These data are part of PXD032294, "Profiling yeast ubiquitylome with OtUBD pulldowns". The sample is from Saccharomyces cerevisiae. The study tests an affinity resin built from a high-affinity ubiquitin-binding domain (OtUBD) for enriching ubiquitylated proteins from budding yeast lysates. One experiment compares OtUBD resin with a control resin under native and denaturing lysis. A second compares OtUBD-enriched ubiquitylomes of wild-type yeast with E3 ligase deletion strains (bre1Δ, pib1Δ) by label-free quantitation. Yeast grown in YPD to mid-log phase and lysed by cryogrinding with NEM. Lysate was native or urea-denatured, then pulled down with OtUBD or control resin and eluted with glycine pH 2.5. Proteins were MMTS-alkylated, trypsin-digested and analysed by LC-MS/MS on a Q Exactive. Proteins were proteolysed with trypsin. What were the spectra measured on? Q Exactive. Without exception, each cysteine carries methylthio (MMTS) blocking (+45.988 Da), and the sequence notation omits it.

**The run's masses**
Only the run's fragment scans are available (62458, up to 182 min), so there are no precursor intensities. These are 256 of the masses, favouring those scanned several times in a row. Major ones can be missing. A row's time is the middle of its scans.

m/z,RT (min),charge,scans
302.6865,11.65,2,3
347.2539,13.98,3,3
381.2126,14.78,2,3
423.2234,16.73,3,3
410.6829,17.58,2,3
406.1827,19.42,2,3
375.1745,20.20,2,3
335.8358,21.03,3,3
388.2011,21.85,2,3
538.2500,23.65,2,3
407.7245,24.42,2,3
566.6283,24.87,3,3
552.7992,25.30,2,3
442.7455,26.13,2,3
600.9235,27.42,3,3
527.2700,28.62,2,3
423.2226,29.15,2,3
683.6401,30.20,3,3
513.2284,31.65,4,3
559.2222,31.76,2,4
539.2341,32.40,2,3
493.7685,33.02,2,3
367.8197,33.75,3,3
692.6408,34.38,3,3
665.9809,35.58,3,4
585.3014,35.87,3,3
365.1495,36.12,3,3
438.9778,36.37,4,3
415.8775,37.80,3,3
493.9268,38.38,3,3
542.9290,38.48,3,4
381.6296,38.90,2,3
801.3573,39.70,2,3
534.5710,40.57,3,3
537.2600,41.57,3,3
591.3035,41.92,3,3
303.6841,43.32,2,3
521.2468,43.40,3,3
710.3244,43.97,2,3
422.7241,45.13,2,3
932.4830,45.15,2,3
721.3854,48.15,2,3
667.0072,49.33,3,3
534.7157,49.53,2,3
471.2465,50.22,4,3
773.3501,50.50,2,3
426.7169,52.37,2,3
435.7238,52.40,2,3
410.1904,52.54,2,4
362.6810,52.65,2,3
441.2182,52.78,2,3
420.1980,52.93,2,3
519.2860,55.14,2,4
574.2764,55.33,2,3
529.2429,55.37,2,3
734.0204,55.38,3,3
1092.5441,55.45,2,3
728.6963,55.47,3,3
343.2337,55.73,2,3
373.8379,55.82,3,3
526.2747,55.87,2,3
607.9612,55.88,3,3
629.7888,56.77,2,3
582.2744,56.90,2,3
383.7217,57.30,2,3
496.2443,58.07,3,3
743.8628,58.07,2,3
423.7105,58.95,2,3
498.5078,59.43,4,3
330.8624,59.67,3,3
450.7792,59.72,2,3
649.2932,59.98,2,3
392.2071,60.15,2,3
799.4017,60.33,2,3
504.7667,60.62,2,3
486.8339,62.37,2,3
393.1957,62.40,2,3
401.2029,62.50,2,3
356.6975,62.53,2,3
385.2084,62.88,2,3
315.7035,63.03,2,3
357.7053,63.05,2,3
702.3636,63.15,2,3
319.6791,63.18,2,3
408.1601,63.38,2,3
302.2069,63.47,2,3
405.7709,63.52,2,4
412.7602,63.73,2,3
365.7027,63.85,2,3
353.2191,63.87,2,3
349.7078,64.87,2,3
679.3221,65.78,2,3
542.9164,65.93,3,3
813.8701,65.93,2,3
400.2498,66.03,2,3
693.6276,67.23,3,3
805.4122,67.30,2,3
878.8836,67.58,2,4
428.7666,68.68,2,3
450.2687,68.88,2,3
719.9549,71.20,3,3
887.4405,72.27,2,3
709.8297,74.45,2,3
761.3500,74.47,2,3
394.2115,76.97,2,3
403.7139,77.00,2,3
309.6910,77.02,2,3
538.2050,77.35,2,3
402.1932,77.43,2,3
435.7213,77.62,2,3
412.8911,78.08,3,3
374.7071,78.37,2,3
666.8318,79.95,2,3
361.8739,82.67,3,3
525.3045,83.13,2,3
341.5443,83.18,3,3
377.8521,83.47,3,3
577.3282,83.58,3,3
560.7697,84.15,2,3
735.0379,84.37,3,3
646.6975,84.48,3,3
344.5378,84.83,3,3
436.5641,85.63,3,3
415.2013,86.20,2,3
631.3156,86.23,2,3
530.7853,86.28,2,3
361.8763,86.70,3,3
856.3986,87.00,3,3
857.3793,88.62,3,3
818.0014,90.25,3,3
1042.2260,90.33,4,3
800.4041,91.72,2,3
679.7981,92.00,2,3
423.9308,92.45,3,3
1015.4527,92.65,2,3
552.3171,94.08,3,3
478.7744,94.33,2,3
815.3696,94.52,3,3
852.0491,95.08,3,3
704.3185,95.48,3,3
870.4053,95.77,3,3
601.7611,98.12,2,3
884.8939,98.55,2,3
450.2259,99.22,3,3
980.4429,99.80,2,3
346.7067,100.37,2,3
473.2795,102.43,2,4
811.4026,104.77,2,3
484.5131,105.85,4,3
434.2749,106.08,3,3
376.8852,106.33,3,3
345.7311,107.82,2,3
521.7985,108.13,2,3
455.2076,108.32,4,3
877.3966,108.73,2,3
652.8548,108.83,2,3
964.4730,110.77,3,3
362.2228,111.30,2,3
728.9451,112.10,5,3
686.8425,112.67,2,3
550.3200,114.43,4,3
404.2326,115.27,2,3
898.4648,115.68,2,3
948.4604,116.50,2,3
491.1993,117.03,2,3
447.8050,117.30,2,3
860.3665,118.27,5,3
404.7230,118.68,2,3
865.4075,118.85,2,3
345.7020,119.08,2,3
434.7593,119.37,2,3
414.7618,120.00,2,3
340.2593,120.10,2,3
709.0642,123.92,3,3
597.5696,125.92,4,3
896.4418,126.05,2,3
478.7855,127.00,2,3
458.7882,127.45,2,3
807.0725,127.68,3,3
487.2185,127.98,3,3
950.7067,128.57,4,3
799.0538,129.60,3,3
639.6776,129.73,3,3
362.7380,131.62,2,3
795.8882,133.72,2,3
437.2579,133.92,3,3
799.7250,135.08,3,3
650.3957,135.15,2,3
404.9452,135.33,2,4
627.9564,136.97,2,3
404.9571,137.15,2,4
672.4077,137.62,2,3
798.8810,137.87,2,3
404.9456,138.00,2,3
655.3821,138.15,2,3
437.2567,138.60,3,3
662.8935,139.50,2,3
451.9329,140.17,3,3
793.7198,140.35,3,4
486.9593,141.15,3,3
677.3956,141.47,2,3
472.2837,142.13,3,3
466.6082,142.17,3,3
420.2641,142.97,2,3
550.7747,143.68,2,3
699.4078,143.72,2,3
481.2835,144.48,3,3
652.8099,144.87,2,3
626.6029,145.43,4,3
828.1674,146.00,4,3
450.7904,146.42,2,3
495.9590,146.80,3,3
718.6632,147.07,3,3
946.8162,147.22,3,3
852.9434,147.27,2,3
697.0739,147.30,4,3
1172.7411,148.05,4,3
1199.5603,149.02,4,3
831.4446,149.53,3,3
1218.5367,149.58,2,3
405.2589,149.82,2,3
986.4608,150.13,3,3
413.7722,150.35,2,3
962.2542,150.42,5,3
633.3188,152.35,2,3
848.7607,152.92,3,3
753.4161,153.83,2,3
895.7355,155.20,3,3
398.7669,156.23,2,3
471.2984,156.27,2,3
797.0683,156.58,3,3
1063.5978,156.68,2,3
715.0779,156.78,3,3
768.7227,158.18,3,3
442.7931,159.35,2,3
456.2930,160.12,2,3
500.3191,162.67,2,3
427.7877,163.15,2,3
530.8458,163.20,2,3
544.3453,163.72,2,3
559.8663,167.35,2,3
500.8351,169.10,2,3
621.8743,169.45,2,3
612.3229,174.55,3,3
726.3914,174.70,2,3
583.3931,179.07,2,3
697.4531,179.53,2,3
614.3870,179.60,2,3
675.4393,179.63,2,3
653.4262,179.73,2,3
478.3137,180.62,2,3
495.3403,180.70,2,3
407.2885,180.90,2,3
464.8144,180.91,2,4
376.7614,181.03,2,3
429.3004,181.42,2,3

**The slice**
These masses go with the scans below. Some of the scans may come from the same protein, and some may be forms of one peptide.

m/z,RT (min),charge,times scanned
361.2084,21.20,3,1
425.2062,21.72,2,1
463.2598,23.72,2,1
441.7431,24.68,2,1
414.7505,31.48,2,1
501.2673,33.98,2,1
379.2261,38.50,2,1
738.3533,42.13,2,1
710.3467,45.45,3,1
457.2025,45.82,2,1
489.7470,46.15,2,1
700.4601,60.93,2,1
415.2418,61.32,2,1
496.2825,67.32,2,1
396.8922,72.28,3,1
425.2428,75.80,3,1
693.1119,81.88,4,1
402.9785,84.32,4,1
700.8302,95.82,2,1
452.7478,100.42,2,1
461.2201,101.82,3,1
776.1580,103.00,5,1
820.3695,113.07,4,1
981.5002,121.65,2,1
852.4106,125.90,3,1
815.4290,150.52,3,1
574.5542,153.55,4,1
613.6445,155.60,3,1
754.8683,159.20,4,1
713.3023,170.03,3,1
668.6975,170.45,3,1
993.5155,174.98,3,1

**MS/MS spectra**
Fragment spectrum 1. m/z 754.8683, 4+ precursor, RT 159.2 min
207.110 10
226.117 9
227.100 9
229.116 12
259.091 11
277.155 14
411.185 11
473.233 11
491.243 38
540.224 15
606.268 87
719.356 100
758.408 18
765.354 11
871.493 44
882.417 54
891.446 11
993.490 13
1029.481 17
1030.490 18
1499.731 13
Peak assignments: 491.243 is y4, 606.268 is y5, 719.356 is y6, 882.417 is y7, 1029.481 is y8, 1499.731 is b13, 473.233 is y4-H2O, 229.116 is internal-DL, 259.091 is internal-EE, 277.155 is internal-YL, 1030.490 is y8 13C
Likeliest peptide: ALEESKQDLEEQVKDLMFYLDSQEK as its M+1 isotope (very likely)
Protein: RING finger protein ETP1 (ETP1, P38748)

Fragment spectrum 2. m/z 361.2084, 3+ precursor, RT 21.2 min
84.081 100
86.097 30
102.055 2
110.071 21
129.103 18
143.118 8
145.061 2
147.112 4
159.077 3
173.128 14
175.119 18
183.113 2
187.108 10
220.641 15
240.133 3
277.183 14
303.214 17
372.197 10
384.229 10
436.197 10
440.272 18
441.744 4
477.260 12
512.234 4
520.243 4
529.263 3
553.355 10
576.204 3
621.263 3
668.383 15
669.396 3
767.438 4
Peak assignments: 175.119 is y1, 303.214 is y2, 440.272 is y3, 220.641 is y3²⁺, 553.355 is y4, 277.183 is y4²⁺, 668.383 is y5, 384.229 is y6²⁺, 441.744 is y7²⁺, 477.260 is y8²⁺, 529.263 is b5, 183.113 is b2-NH3, 512.234 is b5-NH3, 84.081 is imm(K-NH3), 86.097 is imm(L/I), 110.071 is imm(H)
Likeliest peptide: KADVDLHKR (near certain)
Protein: Small ribosomal subunit protein uS13A (RPS18A, P0CX55)

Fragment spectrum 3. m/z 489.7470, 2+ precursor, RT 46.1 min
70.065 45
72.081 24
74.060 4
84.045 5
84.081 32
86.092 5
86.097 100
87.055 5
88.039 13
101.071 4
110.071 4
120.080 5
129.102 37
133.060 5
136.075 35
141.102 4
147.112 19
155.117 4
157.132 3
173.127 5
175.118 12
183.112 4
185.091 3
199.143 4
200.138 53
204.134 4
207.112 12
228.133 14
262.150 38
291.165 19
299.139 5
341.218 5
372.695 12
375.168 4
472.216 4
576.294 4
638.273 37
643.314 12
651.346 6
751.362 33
Peak assignments: 175.118 is y1, 262.150 is y2, 638.273 is y6, 751.362 is y7, 228.133 is b2, 341.218 is b3, 87.055 is a1, 200.138 is a2, 86.097 is imm(L/I), 88.039 is imm(D)
Likeliest peptide: NLLSSSDSR (very likely)
Protein: Bypass of stop codon protein 6 (BSC6, Q08280)

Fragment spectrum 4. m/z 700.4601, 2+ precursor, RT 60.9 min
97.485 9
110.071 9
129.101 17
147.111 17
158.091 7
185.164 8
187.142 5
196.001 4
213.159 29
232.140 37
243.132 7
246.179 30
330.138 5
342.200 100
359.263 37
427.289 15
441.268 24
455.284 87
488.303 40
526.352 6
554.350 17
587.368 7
Peak assignments: none
Likeliest peptide: none found

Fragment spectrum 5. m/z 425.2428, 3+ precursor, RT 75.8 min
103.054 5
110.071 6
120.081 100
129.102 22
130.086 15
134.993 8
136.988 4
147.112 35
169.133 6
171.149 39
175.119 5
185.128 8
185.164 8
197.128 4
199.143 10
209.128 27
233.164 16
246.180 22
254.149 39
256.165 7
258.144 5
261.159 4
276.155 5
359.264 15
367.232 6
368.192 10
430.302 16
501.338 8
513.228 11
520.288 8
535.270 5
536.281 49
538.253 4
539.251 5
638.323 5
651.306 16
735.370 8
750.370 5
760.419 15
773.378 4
Peak assignments: 147.112 is y1, 261.159 is b2, 129.102 is y1-H2O, 130.086 is y1-NH3, 233.164 is a2, 120.081 is imm(F)
Likeliest peptide: FLNDPSIILNK (toss-up)
Protein: Protein phosphatase PP2A regulatory subunit A (TPD3, P31383), if the peptide is right

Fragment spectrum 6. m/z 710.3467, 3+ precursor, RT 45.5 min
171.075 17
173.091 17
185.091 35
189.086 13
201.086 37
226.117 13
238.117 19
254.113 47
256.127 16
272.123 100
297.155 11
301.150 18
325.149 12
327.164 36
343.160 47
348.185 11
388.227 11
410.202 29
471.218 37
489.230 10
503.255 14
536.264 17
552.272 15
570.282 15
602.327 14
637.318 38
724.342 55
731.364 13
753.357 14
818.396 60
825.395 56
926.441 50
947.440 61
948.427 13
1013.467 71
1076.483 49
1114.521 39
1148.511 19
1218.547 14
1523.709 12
Peak assignments: 348.185 is y3, 536.264 is y5, 637.318 is y6, 724.342 is y7, 825.395 is y8, 926.441 is y9, 1013.467 is y10, 1114.521 is y11, 189.086 is b2, 489.230 is b6, 1523.709 is y16-H2O, 171.075 is b2-H2O, 272.123 is b3-H2O, 343.160 is b4-H2O, 471.218 is b6-H2O, 570.282 is b7-H2O, 173.091 is internal-TA, 185.091 is internal-PS, 238.117 is internal-PSA-H2O, 256.127 is internal-PSA, 301.150 is internal-TAGA, 327.164 is internal-PSAA
Likeliest peptide: STTAGAVPSAATTSTTSTTSNSK (very likely)
Protein: Protein phosphatase PP2A regulatory subunit A (TPD3, P31383)

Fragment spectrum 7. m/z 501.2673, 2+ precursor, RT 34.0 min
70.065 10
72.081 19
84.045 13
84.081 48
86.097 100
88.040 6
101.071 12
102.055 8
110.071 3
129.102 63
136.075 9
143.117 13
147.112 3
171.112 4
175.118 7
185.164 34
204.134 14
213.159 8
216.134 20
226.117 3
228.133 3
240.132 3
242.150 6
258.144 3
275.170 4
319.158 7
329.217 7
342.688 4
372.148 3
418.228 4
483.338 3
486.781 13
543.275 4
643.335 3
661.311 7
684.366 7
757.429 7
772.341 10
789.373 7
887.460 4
Peak assignments: 147.112 is y1, 204.134 is y2, 319.158 is y3, 418.228 is y4, 661.311 is y6, 789.373 is y7, 213.159 is b2, 129.102 is y1-H2O, 772.341 is y7-NH3, 185.164 is a2, 228.133 is internal-VQ, 372.148 is internal-QNE, 72.081 is imm(V), 84.045 is imm(E-H2O), 84.081 is imm(K-NH3), 86.097 is imm(L/I), 88.040 is imm(D), 101.071 is imm(Q), 102.055 is imm(E)
Likeliest peptide: LVQNEVDGK (near certain)
Protein: RING finger protein ETP1 (ETP1, P38748)

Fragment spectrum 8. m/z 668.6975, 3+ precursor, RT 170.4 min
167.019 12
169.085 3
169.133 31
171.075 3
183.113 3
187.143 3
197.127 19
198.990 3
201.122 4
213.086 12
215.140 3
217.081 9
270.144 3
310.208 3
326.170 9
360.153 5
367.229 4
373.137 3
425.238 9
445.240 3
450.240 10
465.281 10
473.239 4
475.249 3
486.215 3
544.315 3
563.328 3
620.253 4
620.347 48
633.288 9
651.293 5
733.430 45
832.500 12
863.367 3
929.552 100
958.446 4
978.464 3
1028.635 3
Peak assignments: 450.240 is y3, 563.328 is y4, 620.347 is y5, 733.430 is y6, 832.500 is y7, 929.552 is y8, 465.281 is y8²⁺, 217.081 is b2, 651.293 is b6, 863.367 is b8, 373.137 is b4-H2O, 486.215 is b5-H2O, 633.288 is b6-H2O, 958.446 is b9-H2O, 169.133 is internal-VP-CO, 183.113 is internal-SI-H2O, 197.127 is internal-VP, 201.122 is internal-SI, 213.086 is internal-PD, 326.170 is internal-PDL, 360.153 is internal-FPD, 367.229 is internal-PVLG, 425.238 is internal-PDLV, 445.240 is internal-SIFP, 473.239 is internal-IFPD
Likeliest peptide: TDSSIFPDLVPVLGIFQR (near certain)
Protein: Importin alpha re-exporter (CSE1, P33307)

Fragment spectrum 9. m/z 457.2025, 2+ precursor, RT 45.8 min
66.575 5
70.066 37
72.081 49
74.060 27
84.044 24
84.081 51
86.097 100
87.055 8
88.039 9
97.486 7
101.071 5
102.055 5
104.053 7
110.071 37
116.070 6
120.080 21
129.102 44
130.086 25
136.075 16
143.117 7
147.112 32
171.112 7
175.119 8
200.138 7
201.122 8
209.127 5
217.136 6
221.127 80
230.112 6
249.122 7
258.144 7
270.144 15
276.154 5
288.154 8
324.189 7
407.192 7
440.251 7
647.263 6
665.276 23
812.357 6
Peak assignments: 147.112 is y1, 276.154 is y2, 407.192 is y3, 665.276 is y5, 249.122 is b2, 129.102 is y1-H2O, 130.086 is y1-NH3, 258.144 is y2-H2O, 647.263 is y5-H2O, 74.060 is a1, 221.127 is a2, 84.044 is imm(E-H2O), 84.081 is imm(K-NH3), 102.055 is imm(E), 104.053 is imm(M), 120.080 is imm(F)
Likeliest peptide: TFEEMEK (near certain)
Protein: Alpha-1,3-mannosyltransferase MNN1 (MNN1, P39106)

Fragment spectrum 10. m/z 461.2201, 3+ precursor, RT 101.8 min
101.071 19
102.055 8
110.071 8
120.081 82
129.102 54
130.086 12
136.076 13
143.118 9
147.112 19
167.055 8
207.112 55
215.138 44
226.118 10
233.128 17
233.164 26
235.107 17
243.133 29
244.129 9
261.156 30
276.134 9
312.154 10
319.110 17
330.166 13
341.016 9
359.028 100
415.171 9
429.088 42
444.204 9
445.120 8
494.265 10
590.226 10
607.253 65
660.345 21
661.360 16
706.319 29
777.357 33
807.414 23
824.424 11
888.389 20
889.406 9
Peak assignments: none
Likeliest peptide: unassigned

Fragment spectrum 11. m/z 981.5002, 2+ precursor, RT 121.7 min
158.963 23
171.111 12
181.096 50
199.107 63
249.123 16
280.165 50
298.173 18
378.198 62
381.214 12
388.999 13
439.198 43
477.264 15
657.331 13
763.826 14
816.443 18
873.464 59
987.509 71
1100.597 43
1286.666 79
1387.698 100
Peak assignments: 378.198 is y4, 477.264 is y5, 816.443 is y8, 873.464 is y9, 987.509 is y10, 1100.597 is y11, 1286.666 is y13, 1387.698 is y14, 657.331 is b6-H2O, 249.123 is a2, 171.111 is internal-PT-CO, 181.096 is internal-PT-H2O, 199.107 is internal-PT, 280.165 is internal-PTV-H2O, 298.173 is internal-PTV
Likeliest peptide: EFPTVTGEINGPELVGSSK as its M+1 isotope (very likely)
Protein: Vitamin B6 transporter TPN1 (TPN1, P53099)

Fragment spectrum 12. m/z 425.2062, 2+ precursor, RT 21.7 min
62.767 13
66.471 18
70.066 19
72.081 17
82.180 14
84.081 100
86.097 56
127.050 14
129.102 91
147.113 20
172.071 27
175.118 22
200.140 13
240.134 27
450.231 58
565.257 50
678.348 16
Peak assignments: 175.118 is y1, 450.231 is y4, 565.257 is y5, 678.348 is y6, 172.071 is b2, 86.097 is imm(L/I)
Likeliest peptide: GNLDSSTR (near certain)
Protein: Vitamin B6 transporter TPN1 (TPN1, P53099)

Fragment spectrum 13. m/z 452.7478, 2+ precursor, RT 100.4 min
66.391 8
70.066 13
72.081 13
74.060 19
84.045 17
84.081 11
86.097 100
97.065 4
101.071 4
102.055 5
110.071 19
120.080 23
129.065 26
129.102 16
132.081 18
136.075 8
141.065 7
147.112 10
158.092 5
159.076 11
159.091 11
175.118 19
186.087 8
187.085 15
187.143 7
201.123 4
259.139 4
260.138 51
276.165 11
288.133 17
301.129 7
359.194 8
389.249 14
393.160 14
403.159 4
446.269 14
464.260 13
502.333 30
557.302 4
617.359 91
Peak assignments: 175.118 is y1, 276.165 is y2, 389.249 is y3, 502.333 is y4, 617.359 is y5, 288.133 is b2, 403.159 is b3, 158.092 is y1-NH3, 259.139 is y2-NH3, 74.060 is a1, 260.138 is a2, 86.097 is imm(L/I), 159.091 is imm(W)
Likeliest peptide: TWDLITR (near certain)
Protein: Cell cycle protein kinase DBF2 (DBF2, P22204) (or a close relative)

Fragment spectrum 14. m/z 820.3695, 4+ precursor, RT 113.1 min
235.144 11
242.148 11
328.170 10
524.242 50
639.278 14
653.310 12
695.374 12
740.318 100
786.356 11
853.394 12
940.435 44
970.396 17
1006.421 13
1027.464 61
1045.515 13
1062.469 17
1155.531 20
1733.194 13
Peak assignments: 524.242 is y4, 639.278 is y5, 740.318 is y6, 853.394 is y7, 940.435 is y8, 1027.464 is y9, 1155.531 is y10, 786.356 is b7, 970.396 is b18²⁺, 1062.469 is b20²⁺, 242.148 is internal-LQ
Likeliest peptide: ANEDDLKPPSQHEACGNSALQSSITDFSDR (very likely)
Protein: Vacuolar basic amino acid transporter 4 (VBA4, Q04602)

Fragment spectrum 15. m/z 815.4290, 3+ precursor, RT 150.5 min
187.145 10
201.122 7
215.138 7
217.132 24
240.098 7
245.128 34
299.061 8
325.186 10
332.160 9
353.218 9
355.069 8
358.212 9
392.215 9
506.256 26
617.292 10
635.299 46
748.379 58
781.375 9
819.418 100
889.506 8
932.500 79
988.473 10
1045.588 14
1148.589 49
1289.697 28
Peak assignments: 392.215 is y4, 506.256 is y5, 635.299 is y6, 748.379 is y7, 819.418 is y8, 932.500 is y9, 1045.588 is y10, 1289.697 is y12, 215.138 is b2, 781.375 is b7, 617.292 is y6-H2O, 325.186 is b3-H2O, 187.145 is a2, 217.132 is internal-PF-CO, 245.128 is internal-PF, 332.160 is internal-SPF, 358.212 is internal-PFI
Likeliest peptide: LTQSTSYVSTSPFIIAIENSGTK (very likely)
Protein: Arginine permease CAN1 (CAN1, P04817)

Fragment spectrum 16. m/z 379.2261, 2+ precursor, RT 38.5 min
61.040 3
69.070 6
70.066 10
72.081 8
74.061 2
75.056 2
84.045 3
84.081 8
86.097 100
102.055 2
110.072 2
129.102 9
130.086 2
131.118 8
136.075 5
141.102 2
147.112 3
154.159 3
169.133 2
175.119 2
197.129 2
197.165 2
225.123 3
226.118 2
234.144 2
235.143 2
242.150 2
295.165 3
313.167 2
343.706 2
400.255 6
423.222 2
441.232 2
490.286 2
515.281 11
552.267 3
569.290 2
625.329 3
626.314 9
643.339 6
Peak assignments: 147.112 is y1, 490.286 is y4, 343.706 is y6²⁺, 129.102 is y1-H2O, 130.086 is y1-NH3, 141.102 is a2, 169.133 is internal-PV-CO, 197.129 is internal-PV, 70.066 is imm(P), 72.081 is imm(V), 74.061 is imm(T), 84.045 is imm(E-H2O), 84.081 is imm(K-NH3), 86.097 is imm(L/I), 102.055 is imm(E)
Likeliest peptide: APVTIEK (very likely)
Protein: Transaminated amino acid decarboxylase (ARO10, Q06408)

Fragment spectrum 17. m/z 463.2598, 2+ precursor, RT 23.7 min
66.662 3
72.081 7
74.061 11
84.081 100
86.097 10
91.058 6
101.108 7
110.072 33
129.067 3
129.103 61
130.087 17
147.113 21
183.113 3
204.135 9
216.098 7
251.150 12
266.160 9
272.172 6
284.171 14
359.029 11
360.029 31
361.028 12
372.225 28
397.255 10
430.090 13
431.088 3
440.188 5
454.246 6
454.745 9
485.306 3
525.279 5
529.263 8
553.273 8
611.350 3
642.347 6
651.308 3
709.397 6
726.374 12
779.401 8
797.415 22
Relative to scan 2, this peptide measures about 156.10 Da lighter. Recurring here: scan 2's b5. Moved by the same mass: scan 2's y2 to 147.113 (y1 here), y3 to 284.171 (y2 here), y4 to 397.255 (y3 here).
Peak assignments: 147.113 is y1, 284.171 is y2, 397.255 is y3, 611.350 is y5, 726.374 is y6, 797.415 is y7, 529.263 is b5, 642.347 is b6, 779.401 is b7, 129.103 is y1-H2O, 130.087 is y1-NH3, 266.160 is y2-H2O, 183.113 is b2-NH3, 101.108 is a1, 454.246 is p-H2O²⁺, 454.745 is p-NH3²⁺, 72.081 is imm(V), 84.081 is imm(K-NH3), 86.097 is imm(L/I), 110.072 is imm(H)
Likeliest peptide: KADVDLHK (near certain)
Protein: Small ribosomal subunit protein uS13A (RPS18A, P0CX55)

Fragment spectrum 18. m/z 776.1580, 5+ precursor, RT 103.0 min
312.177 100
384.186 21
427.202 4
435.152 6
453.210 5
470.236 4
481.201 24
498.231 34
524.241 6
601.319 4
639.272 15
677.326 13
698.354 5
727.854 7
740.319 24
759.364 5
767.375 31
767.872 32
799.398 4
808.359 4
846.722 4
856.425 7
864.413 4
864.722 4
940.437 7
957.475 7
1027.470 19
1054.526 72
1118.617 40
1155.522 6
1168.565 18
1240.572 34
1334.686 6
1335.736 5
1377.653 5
Peak assignments: 524.241 is y4, 639.272 is y5, 740.319 is y6, 427.202 is y7²⁺, 940.437 is y8, 1027.470 is y9, 1155.522 is y10
Likeliest peptide: GKPADKANEDDLKPPSQHEACGNSALQSSITDFSDR as its M+2 isotope (toss-up) / GKPADKANEDDLKPPSQHEACGN[+0.9840]SALQSSITDFSDR as its M+1 isotope (long shot) / GKPADKAN[+0.9840]EDDLKPPSQHEACGNSALQSSITDFSDR as its M+1 isotope (long shot)
The extra dalton could be deamidation or an isotope peak.
Protein: Vacuolar basic amino acid transporter 4 (VBA4, Q04602), if the peptide is right

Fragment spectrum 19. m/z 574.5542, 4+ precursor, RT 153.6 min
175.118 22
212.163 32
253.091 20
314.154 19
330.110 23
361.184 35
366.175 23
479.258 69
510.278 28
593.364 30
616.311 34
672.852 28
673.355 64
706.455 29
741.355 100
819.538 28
Peak assignments: 175.118 is y1, 361.184 is y3, 616.311 is y10²⁺, 672.852 is y11²⁺, 253.091 is b2, 366.175 is b3, 479.258 is b4, 741.355 is b6
Likeliest peptide: HDIIFDPLLQFRPNLDGER (very likely)
Protein: Protein SOK1 (SOK1, P40317)

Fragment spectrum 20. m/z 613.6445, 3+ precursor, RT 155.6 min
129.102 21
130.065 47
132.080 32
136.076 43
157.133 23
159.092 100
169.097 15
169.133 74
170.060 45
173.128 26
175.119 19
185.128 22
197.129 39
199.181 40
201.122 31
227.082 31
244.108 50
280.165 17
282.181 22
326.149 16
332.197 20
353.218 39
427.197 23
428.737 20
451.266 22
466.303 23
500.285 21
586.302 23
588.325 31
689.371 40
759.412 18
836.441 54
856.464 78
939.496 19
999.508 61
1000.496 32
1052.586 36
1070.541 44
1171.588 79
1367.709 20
Peak assignments: 175.119 is y1, 451.266 is y3, 588.325 is y4, 689.371 is y5, 836.441 is y6, 999.508 is y7, 1070.541 is y8, 1171.588 is y9, 586.302 is y9²⁺, 1367.709 is y11, 244.108 is b2, 169.133 is internal-PV-CO, 173.128 is internal-VT-CO, 197.129 is internal-PV, 201.122 is internal-VT, 136.076 is imm(Y), 159.092 is imm(W)
Likeliest peptide: WGVEPVTAYFTHYLR (near certain)
Protein: Dol-P-Man:Man(7)GlcNAc(2)-PP-Dol alpha-1,6-mannosyltransferase (ALG12, P53730)

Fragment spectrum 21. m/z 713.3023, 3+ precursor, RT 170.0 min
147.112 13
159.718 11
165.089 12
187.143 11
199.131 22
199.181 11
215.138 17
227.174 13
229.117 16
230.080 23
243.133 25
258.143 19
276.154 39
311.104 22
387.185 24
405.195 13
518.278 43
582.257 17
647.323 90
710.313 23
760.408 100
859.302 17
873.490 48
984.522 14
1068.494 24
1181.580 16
Peak assignments: 147.112 is y1, 276.154 is y2, 405.195 is y3, 518.278 is y4, 647.323 is y5, 760.408 is y6, 873.490 is y7, 311.104 is b2, 582.257 is b5, 710.313 is b6, 859.302 is b7, 258.143 is y2-H2O, 387.185 is y3-H2O, 984.522 is y8-NH3, 199.181 is internal-LL-CO, 215.138 is internal-LE-CO, 227.174 is internal-LL, 243.133 is internal-LE
Likeliest peptide: YM[+15.9949]SIAQCCEQLLEIEEK (near certain)
Protein: Diphthine methyl ester synthase (DPH5, P32469)

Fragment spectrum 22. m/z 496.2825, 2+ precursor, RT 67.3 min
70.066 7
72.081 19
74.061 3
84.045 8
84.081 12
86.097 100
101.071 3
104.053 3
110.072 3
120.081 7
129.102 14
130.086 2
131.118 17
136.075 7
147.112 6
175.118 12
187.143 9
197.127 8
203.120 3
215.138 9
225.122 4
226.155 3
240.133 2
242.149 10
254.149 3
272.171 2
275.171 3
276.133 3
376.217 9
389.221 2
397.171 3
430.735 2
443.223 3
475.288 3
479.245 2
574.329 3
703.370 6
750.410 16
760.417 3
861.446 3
Peak assignments: 147.112 is y1, 275.171 is y2, 376.217 is y3, 475.288 is y4, 750.410 is y6, 242.149 is b2, 389.221 is b3, 129.102 is y1-H2O, 130.086 is y1-NH3, 861.446 is y7-NH3, 430.735 is y7-H2O²⁺, 225.122 is b2-NH3, 276.133 is internal-QF, 72.081 is imm(V), 74.061 is imm(T), 84.045 is imm(Q-NH3), 84.081 is imm(K-NH3), 86.097 is imm(L/I), 101.071 is imm(Q), 120.081 is imm(F)
Likeliest peptide: LQFQVTQK (near certain)
Protein: RING finger protein ETP1 (ETP1, P38748)

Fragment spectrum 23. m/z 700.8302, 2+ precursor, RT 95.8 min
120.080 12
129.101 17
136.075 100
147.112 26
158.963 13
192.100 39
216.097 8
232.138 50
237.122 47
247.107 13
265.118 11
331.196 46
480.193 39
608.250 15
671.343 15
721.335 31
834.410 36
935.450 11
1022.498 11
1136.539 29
Peak assignments: 147.112 is y1, 331.196 is y3, 480.193 is y4, 608.250 is y5, 721.335 is y6, 834.410 is y7, 1022.498 is y9, 1136.539 is y10, 265.118 is b2, 129.101 is y1-H2O, 247.107 is b2-H2O, 237.122 is a2, 216.097 is internal-TN, 136.075 is imm(Y)
Likeliest peptide: YTNSTLIQCPSK (near certain)
Protein: Transaminated amino acid decarboxylase (ARO10, Q06408)

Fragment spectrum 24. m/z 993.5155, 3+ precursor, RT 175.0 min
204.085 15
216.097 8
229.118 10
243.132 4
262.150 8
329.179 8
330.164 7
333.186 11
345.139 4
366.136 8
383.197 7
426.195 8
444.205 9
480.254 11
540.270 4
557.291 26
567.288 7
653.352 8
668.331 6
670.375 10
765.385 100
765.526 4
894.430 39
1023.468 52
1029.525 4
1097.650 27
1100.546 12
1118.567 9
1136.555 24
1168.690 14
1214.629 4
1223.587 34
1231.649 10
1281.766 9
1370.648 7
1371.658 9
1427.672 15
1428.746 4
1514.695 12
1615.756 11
Peak assignments: 262.150 is y2, 333.186 is y3, 480.254 is y4, 567.288 is y5, 668.331 is y6, 765.385 is y7, 383.197 is y7²⁺, 894.430 is y8, 229.118 is b2, 330.164 is b3
Likeliest peptide: DLTKLLYETALLTSGFSLDEPTSFASR as its M+3 isotope (very likely)
Protein: ATP-dependent molecular chaperone HSP82 (HSP82, P02829)

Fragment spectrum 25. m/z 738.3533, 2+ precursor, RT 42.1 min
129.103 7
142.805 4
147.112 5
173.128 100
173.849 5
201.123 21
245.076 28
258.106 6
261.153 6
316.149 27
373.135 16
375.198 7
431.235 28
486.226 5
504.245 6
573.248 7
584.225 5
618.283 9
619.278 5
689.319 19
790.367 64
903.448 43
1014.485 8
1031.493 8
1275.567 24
Peak assignments: 147.112 is y1, 261.153 is y2, 375.198 is y3, 504.245 is y4, 618.283 is y5, 689.319 is y6, 790.367 is y7, 903.448 is y8, 1275.567 is y11, 201.123 is b2, 316.149 is b3, 573.248 is b5, 129.103 is y1-H2O, 486.226 is y4-H2O, 1014.485 is y9-NH3, 173.128 is a2, 245.076 is internal-DE, 258.106 is internal-EQ, 373.135 is internal-DEQ
Likeliest peptide: TVDEQITANENNK (near certain)
Protein: Importin alpha re-exporter (CSE1, P33307)

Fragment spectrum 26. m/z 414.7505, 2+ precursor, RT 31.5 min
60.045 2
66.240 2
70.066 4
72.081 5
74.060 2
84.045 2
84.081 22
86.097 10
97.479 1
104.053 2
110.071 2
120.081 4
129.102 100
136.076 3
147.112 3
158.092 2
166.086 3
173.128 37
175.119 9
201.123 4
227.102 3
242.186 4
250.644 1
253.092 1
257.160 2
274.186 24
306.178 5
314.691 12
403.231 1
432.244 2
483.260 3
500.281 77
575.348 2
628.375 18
Peak assignments: 175.119 is y1, 274.186 is y2, 403.231 is y3, 500.281 is y4, 250.644 is y4²⁺, 628.375 is y5, 314.691 is y5²⁺, 201.123 is b2, 158.092 is y1-NH3, 257.160 is y2-NH3, 306.178 is y5-NH3²⁺, 60.045 is a1, 173.128 is a2, 227.102 is internal-PE, 242.186 is internal-LK, 70.066 is imm(P), 72.081 is imm(V), 84.045 is imm(E-H2O), 84.081 is imm(K-NH3), 86.097 is imm(L/I)
Likeliest peptide: SLKPEVR (near certain)
Protein: Large ribosomal subunit protein eL24A (RPL24A, P04449) (or a close relative)

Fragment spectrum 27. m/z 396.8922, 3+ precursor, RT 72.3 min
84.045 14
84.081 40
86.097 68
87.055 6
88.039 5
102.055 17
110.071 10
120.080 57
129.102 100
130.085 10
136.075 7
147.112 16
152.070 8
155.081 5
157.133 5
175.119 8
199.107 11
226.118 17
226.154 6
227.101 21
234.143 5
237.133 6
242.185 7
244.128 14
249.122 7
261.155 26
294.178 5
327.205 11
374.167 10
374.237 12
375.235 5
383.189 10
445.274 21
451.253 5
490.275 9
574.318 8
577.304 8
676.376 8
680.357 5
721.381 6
Peak assignments: 147.112 is y1, 261.155 is y2, 374.237 is y3, 445.274 is y4, 574.318 is y5, 721.381 is y6, 242.185 is b2, 129.102 is y1-H2O, 130.085 is y1-NH3, 244.128 is y2-NH3, 451.253 is b4-NH3, 199.107 is internal-PE-CO, 226.154 is internal-KP, 227.101 is internal-PE, 374.167 is internal-PEF, 84.045 is imm(E-H2O), 84.081 is imm(K-NH3), 86.097 is imm(L/I), 87.055 is imm(N), 102.055 is imm(E), 120.080 is imm(F)
Likeliest peptide: LKPEFEALNK (near certain)
Protein: Siderophore iron transporter 1 (SIT1, P39980)

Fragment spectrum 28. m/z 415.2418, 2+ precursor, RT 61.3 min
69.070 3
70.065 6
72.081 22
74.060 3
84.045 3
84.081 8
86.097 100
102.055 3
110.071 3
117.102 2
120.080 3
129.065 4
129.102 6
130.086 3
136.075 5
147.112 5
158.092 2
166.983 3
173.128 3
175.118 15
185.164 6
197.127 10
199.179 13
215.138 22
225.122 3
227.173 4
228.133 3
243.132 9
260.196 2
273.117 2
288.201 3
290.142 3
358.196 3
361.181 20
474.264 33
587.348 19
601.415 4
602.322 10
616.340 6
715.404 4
Peak assignments: 175.118 is y1, 290.142 is y2, 361.181 is y3, 474.264 is y4, 587.348 is y5, 243.132 is b2, 158.092 is y1-NH3, 273.117 is y2-NH3, 225.122 is b2-H2O, 102.055 is a1, 215.138 is a2, 199.179 is internal-II-CO, 227.173 is internal-II, 84.045 is imm(E-H2O), 86.097 is imm(L/I)
Likeliest peptide: EIILADR (near certain)
Protein: Diphthine methyl ester synthase (DPH5, P32469)

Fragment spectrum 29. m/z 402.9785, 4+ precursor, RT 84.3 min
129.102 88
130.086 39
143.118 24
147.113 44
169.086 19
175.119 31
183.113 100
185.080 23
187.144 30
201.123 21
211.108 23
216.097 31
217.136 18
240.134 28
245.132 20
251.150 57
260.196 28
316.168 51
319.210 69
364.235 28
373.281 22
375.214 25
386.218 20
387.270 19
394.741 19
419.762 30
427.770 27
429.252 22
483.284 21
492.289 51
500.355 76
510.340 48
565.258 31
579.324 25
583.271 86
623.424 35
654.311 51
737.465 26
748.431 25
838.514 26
Peak assignments: 147.113 is y1, 260.196 is y2, 373.281 is y3, 187.144 is y3²⁺, 510.340 is y4, 623.424 is y5, 737.465 is y6, 838.514 is y7, 419.762 is y7²⁺, 129.102 is y1-H2O, 130.086 is y1-NH3, 211.108 is b2-H2O, 583.271 is b5-H2O, 654.311 is b6-H2O, 201.123 is a2, 364.235 is internal-IHL
Likeliest peptide: EVEKDAVTNIHLLK (near certain)
Protein: Vitamin B6 transporter TPN1 (TPN1, P53099)

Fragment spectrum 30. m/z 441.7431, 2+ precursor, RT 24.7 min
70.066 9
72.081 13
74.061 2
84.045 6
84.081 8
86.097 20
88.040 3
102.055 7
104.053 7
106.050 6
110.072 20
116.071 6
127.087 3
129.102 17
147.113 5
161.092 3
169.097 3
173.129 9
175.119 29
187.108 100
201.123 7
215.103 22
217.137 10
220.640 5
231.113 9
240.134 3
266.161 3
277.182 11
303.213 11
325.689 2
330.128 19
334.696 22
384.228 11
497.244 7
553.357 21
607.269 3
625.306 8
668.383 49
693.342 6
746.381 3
Against scan 2, this peptide measures about 199.13 Da lighter. The peaks in common include that scan's y1, y2, y4, y4²⁺, y5 and y6²⁺. Moved by the same mass: scan 2's b5 to 330.128 (b3 here).
Peak assignments: 175.119 is y1, 303.213 is y2, 553.357 is y4, 277.182 is y4²⁺, 668.383 is y5, 334.696 is y5²⁺, 384.228 is y6²⁺, 215.103 is b2, 330.128 is b3, 325.689 is y5-H2O²⁺, 88.040 is a1, 187.108 is a2, 266.161 is internal-HK, 72.081 is imm(V), 84.081 is imm(K-NH3), 86.097 is imm(L/I), 110.072 is imm(H)
Likeliest peptide: DVDLHKR (very likely)
Protein: Small ribosomal subunit protein uS13A (RPS18A, P0CX55)

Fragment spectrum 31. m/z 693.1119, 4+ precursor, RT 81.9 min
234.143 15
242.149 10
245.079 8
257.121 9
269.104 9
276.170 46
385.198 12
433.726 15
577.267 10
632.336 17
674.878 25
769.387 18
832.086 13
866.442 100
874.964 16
Peak assignments: 234.143 is y2, 632.336 is y7, 769.387 is y8, 385.198 is y8²⁺, 866.442 is y9, 433.726 is y9²⁺, 674.878 is y13²⁺, 874.964 is y17²⁺, 276.170 is b2, 577.267 is b5, 242.149 is internal-IQ, 257.121 is internal-QQ
Likeliest peptide: FKDADESVKEGTILIQQPHGAAQASK as its M+1 isotope (very likely)
Protein: RING finger protein ETP1 (ETP1, P38748)

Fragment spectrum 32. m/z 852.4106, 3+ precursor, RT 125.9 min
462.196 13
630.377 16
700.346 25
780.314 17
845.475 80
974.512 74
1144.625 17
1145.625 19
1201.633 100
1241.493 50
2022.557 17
Peak assignments: 630.377 is y5, 845.475 is y7, 974.512 is y8, 1144.625 is y10, 1201.633 is y11, 462.196 is b4, 1241.493 is b11, 1145.625 is y10 13C
Likeliest peptide: MDKSPTESYSDIGGLESQIQEIK (very likely)
Protein: 26S proteasome regulatory subunit 4 homolog (RPT2, P40327)

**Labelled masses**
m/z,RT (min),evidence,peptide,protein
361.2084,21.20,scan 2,KADVDLHKR,RPS18A
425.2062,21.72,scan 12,GNLDSSTR,TPN1
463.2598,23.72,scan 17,KADVDLHK,RPS18A
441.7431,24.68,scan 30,DVDLHKR,RPS18A
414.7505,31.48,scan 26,SLKPEVR,RPL24A (or a close relative)
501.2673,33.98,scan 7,LVQNEVDGK,ETP1
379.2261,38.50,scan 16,APVTIEK,ARO10
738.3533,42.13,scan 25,TVDEQITANENNK,CSE1
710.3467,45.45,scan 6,STTAGAVPSAATTSTTSTTSNSK,TPD3
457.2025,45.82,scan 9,TFEEMEK,MNN1
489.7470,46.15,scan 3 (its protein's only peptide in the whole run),NLLSSSDSR,BSC6 (rests on one peptide)
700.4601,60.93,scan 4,unlabelled,-
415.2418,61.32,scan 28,EIILADR,DPH5
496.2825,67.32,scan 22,LQFQVTQK,ETP1
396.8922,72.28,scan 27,LKPEFEALNK,SIT1
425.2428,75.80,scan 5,FLNDPSIILNK (uncertain),"TPD3, if the peptide is right"
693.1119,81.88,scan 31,FKDADESVKEGTILIQQPHGAAQASK as its M+1 isotope,ETP1
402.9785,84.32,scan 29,EVEKDAVTNIHLLK,TPN1
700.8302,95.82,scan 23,YTNSTLIQCPSK,ARO10
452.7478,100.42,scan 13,TWDLITR,DBF2 (or a close relative)
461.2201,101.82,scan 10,unlabelled,-
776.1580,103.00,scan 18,GKPADKANEDDLKPPSQHEACGNSALQSSITDFSDR as its M+2 isotope (only a guess),"VBA4, if the peptide is right"
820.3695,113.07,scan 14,ANEDDLKPPSQHEACGNSALQSSITDFSDR,VBA4
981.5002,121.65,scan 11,EFPTVTGEINGPELVGSSK as its M+1 isotope,TPN1
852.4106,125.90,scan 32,MDKSPTESYSDIGGLESQIQEIK,RPT2
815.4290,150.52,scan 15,LTQSTSYVSTSPFIIAIENSGTK,CAN1
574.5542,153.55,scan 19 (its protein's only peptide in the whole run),HDIIFDPLLQFRPNLDGER,SOK1 (rests on one peptide)
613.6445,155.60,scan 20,WGVEPVTAYFTHYLR,ALG12
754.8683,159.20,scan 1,ALEESKQDLEEQVKDLMFYLDSQEK as its M+1 isotope,ETP1
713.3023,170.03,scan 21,YM[+15.9949]SIAQCCEQLLEIEEK,DPH5
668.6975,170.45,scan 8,TDSSIFPDLVPVLGIFQR,CSE1
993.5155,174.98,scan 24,DLTKLLYETALLTSGFSLDEPTSFASR as its M+3 isotope,HSP82

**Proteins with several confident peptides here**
- Scans 1, 7, 22 and 31: 4 peptides of RING finger protein ETP1 (ETP1, P38748). These scans cover residues 361-369, 472-479 and 522-572 of its 585 residues.
- Scans 2, 17 and 30: 3 peptides of Small ribosomal subunit protein uS13A (RPS18A, P0CX55). These scans cover residues 49-57 of its 146 residues.
- Scans 8 and 25: 2 peptides of Importin alpha re-exporter (CSE1, P33307). These scans cover residues 184-196 and 711-728 of its 960 residues.
- Scans 11, 12 and 29: 3 peptides of Vitamin B6 transporter TPN1 (TPN1, P53099). These scans cover residues 258-265 and 459-491 of its 579 residues.
- Scans 16 and 23: 2 peptides of Transaminated amino acid decarboxylase (ARO10, Q06408). These scans cover residues 2-8 and 577-588 of its 635 residues.
- Scans 21 and 28: 2 peptides of Diphthine methyl ester synthase (DPH5, P32469). These scans cover residues 53-59 and 188-204 of its 300 residues.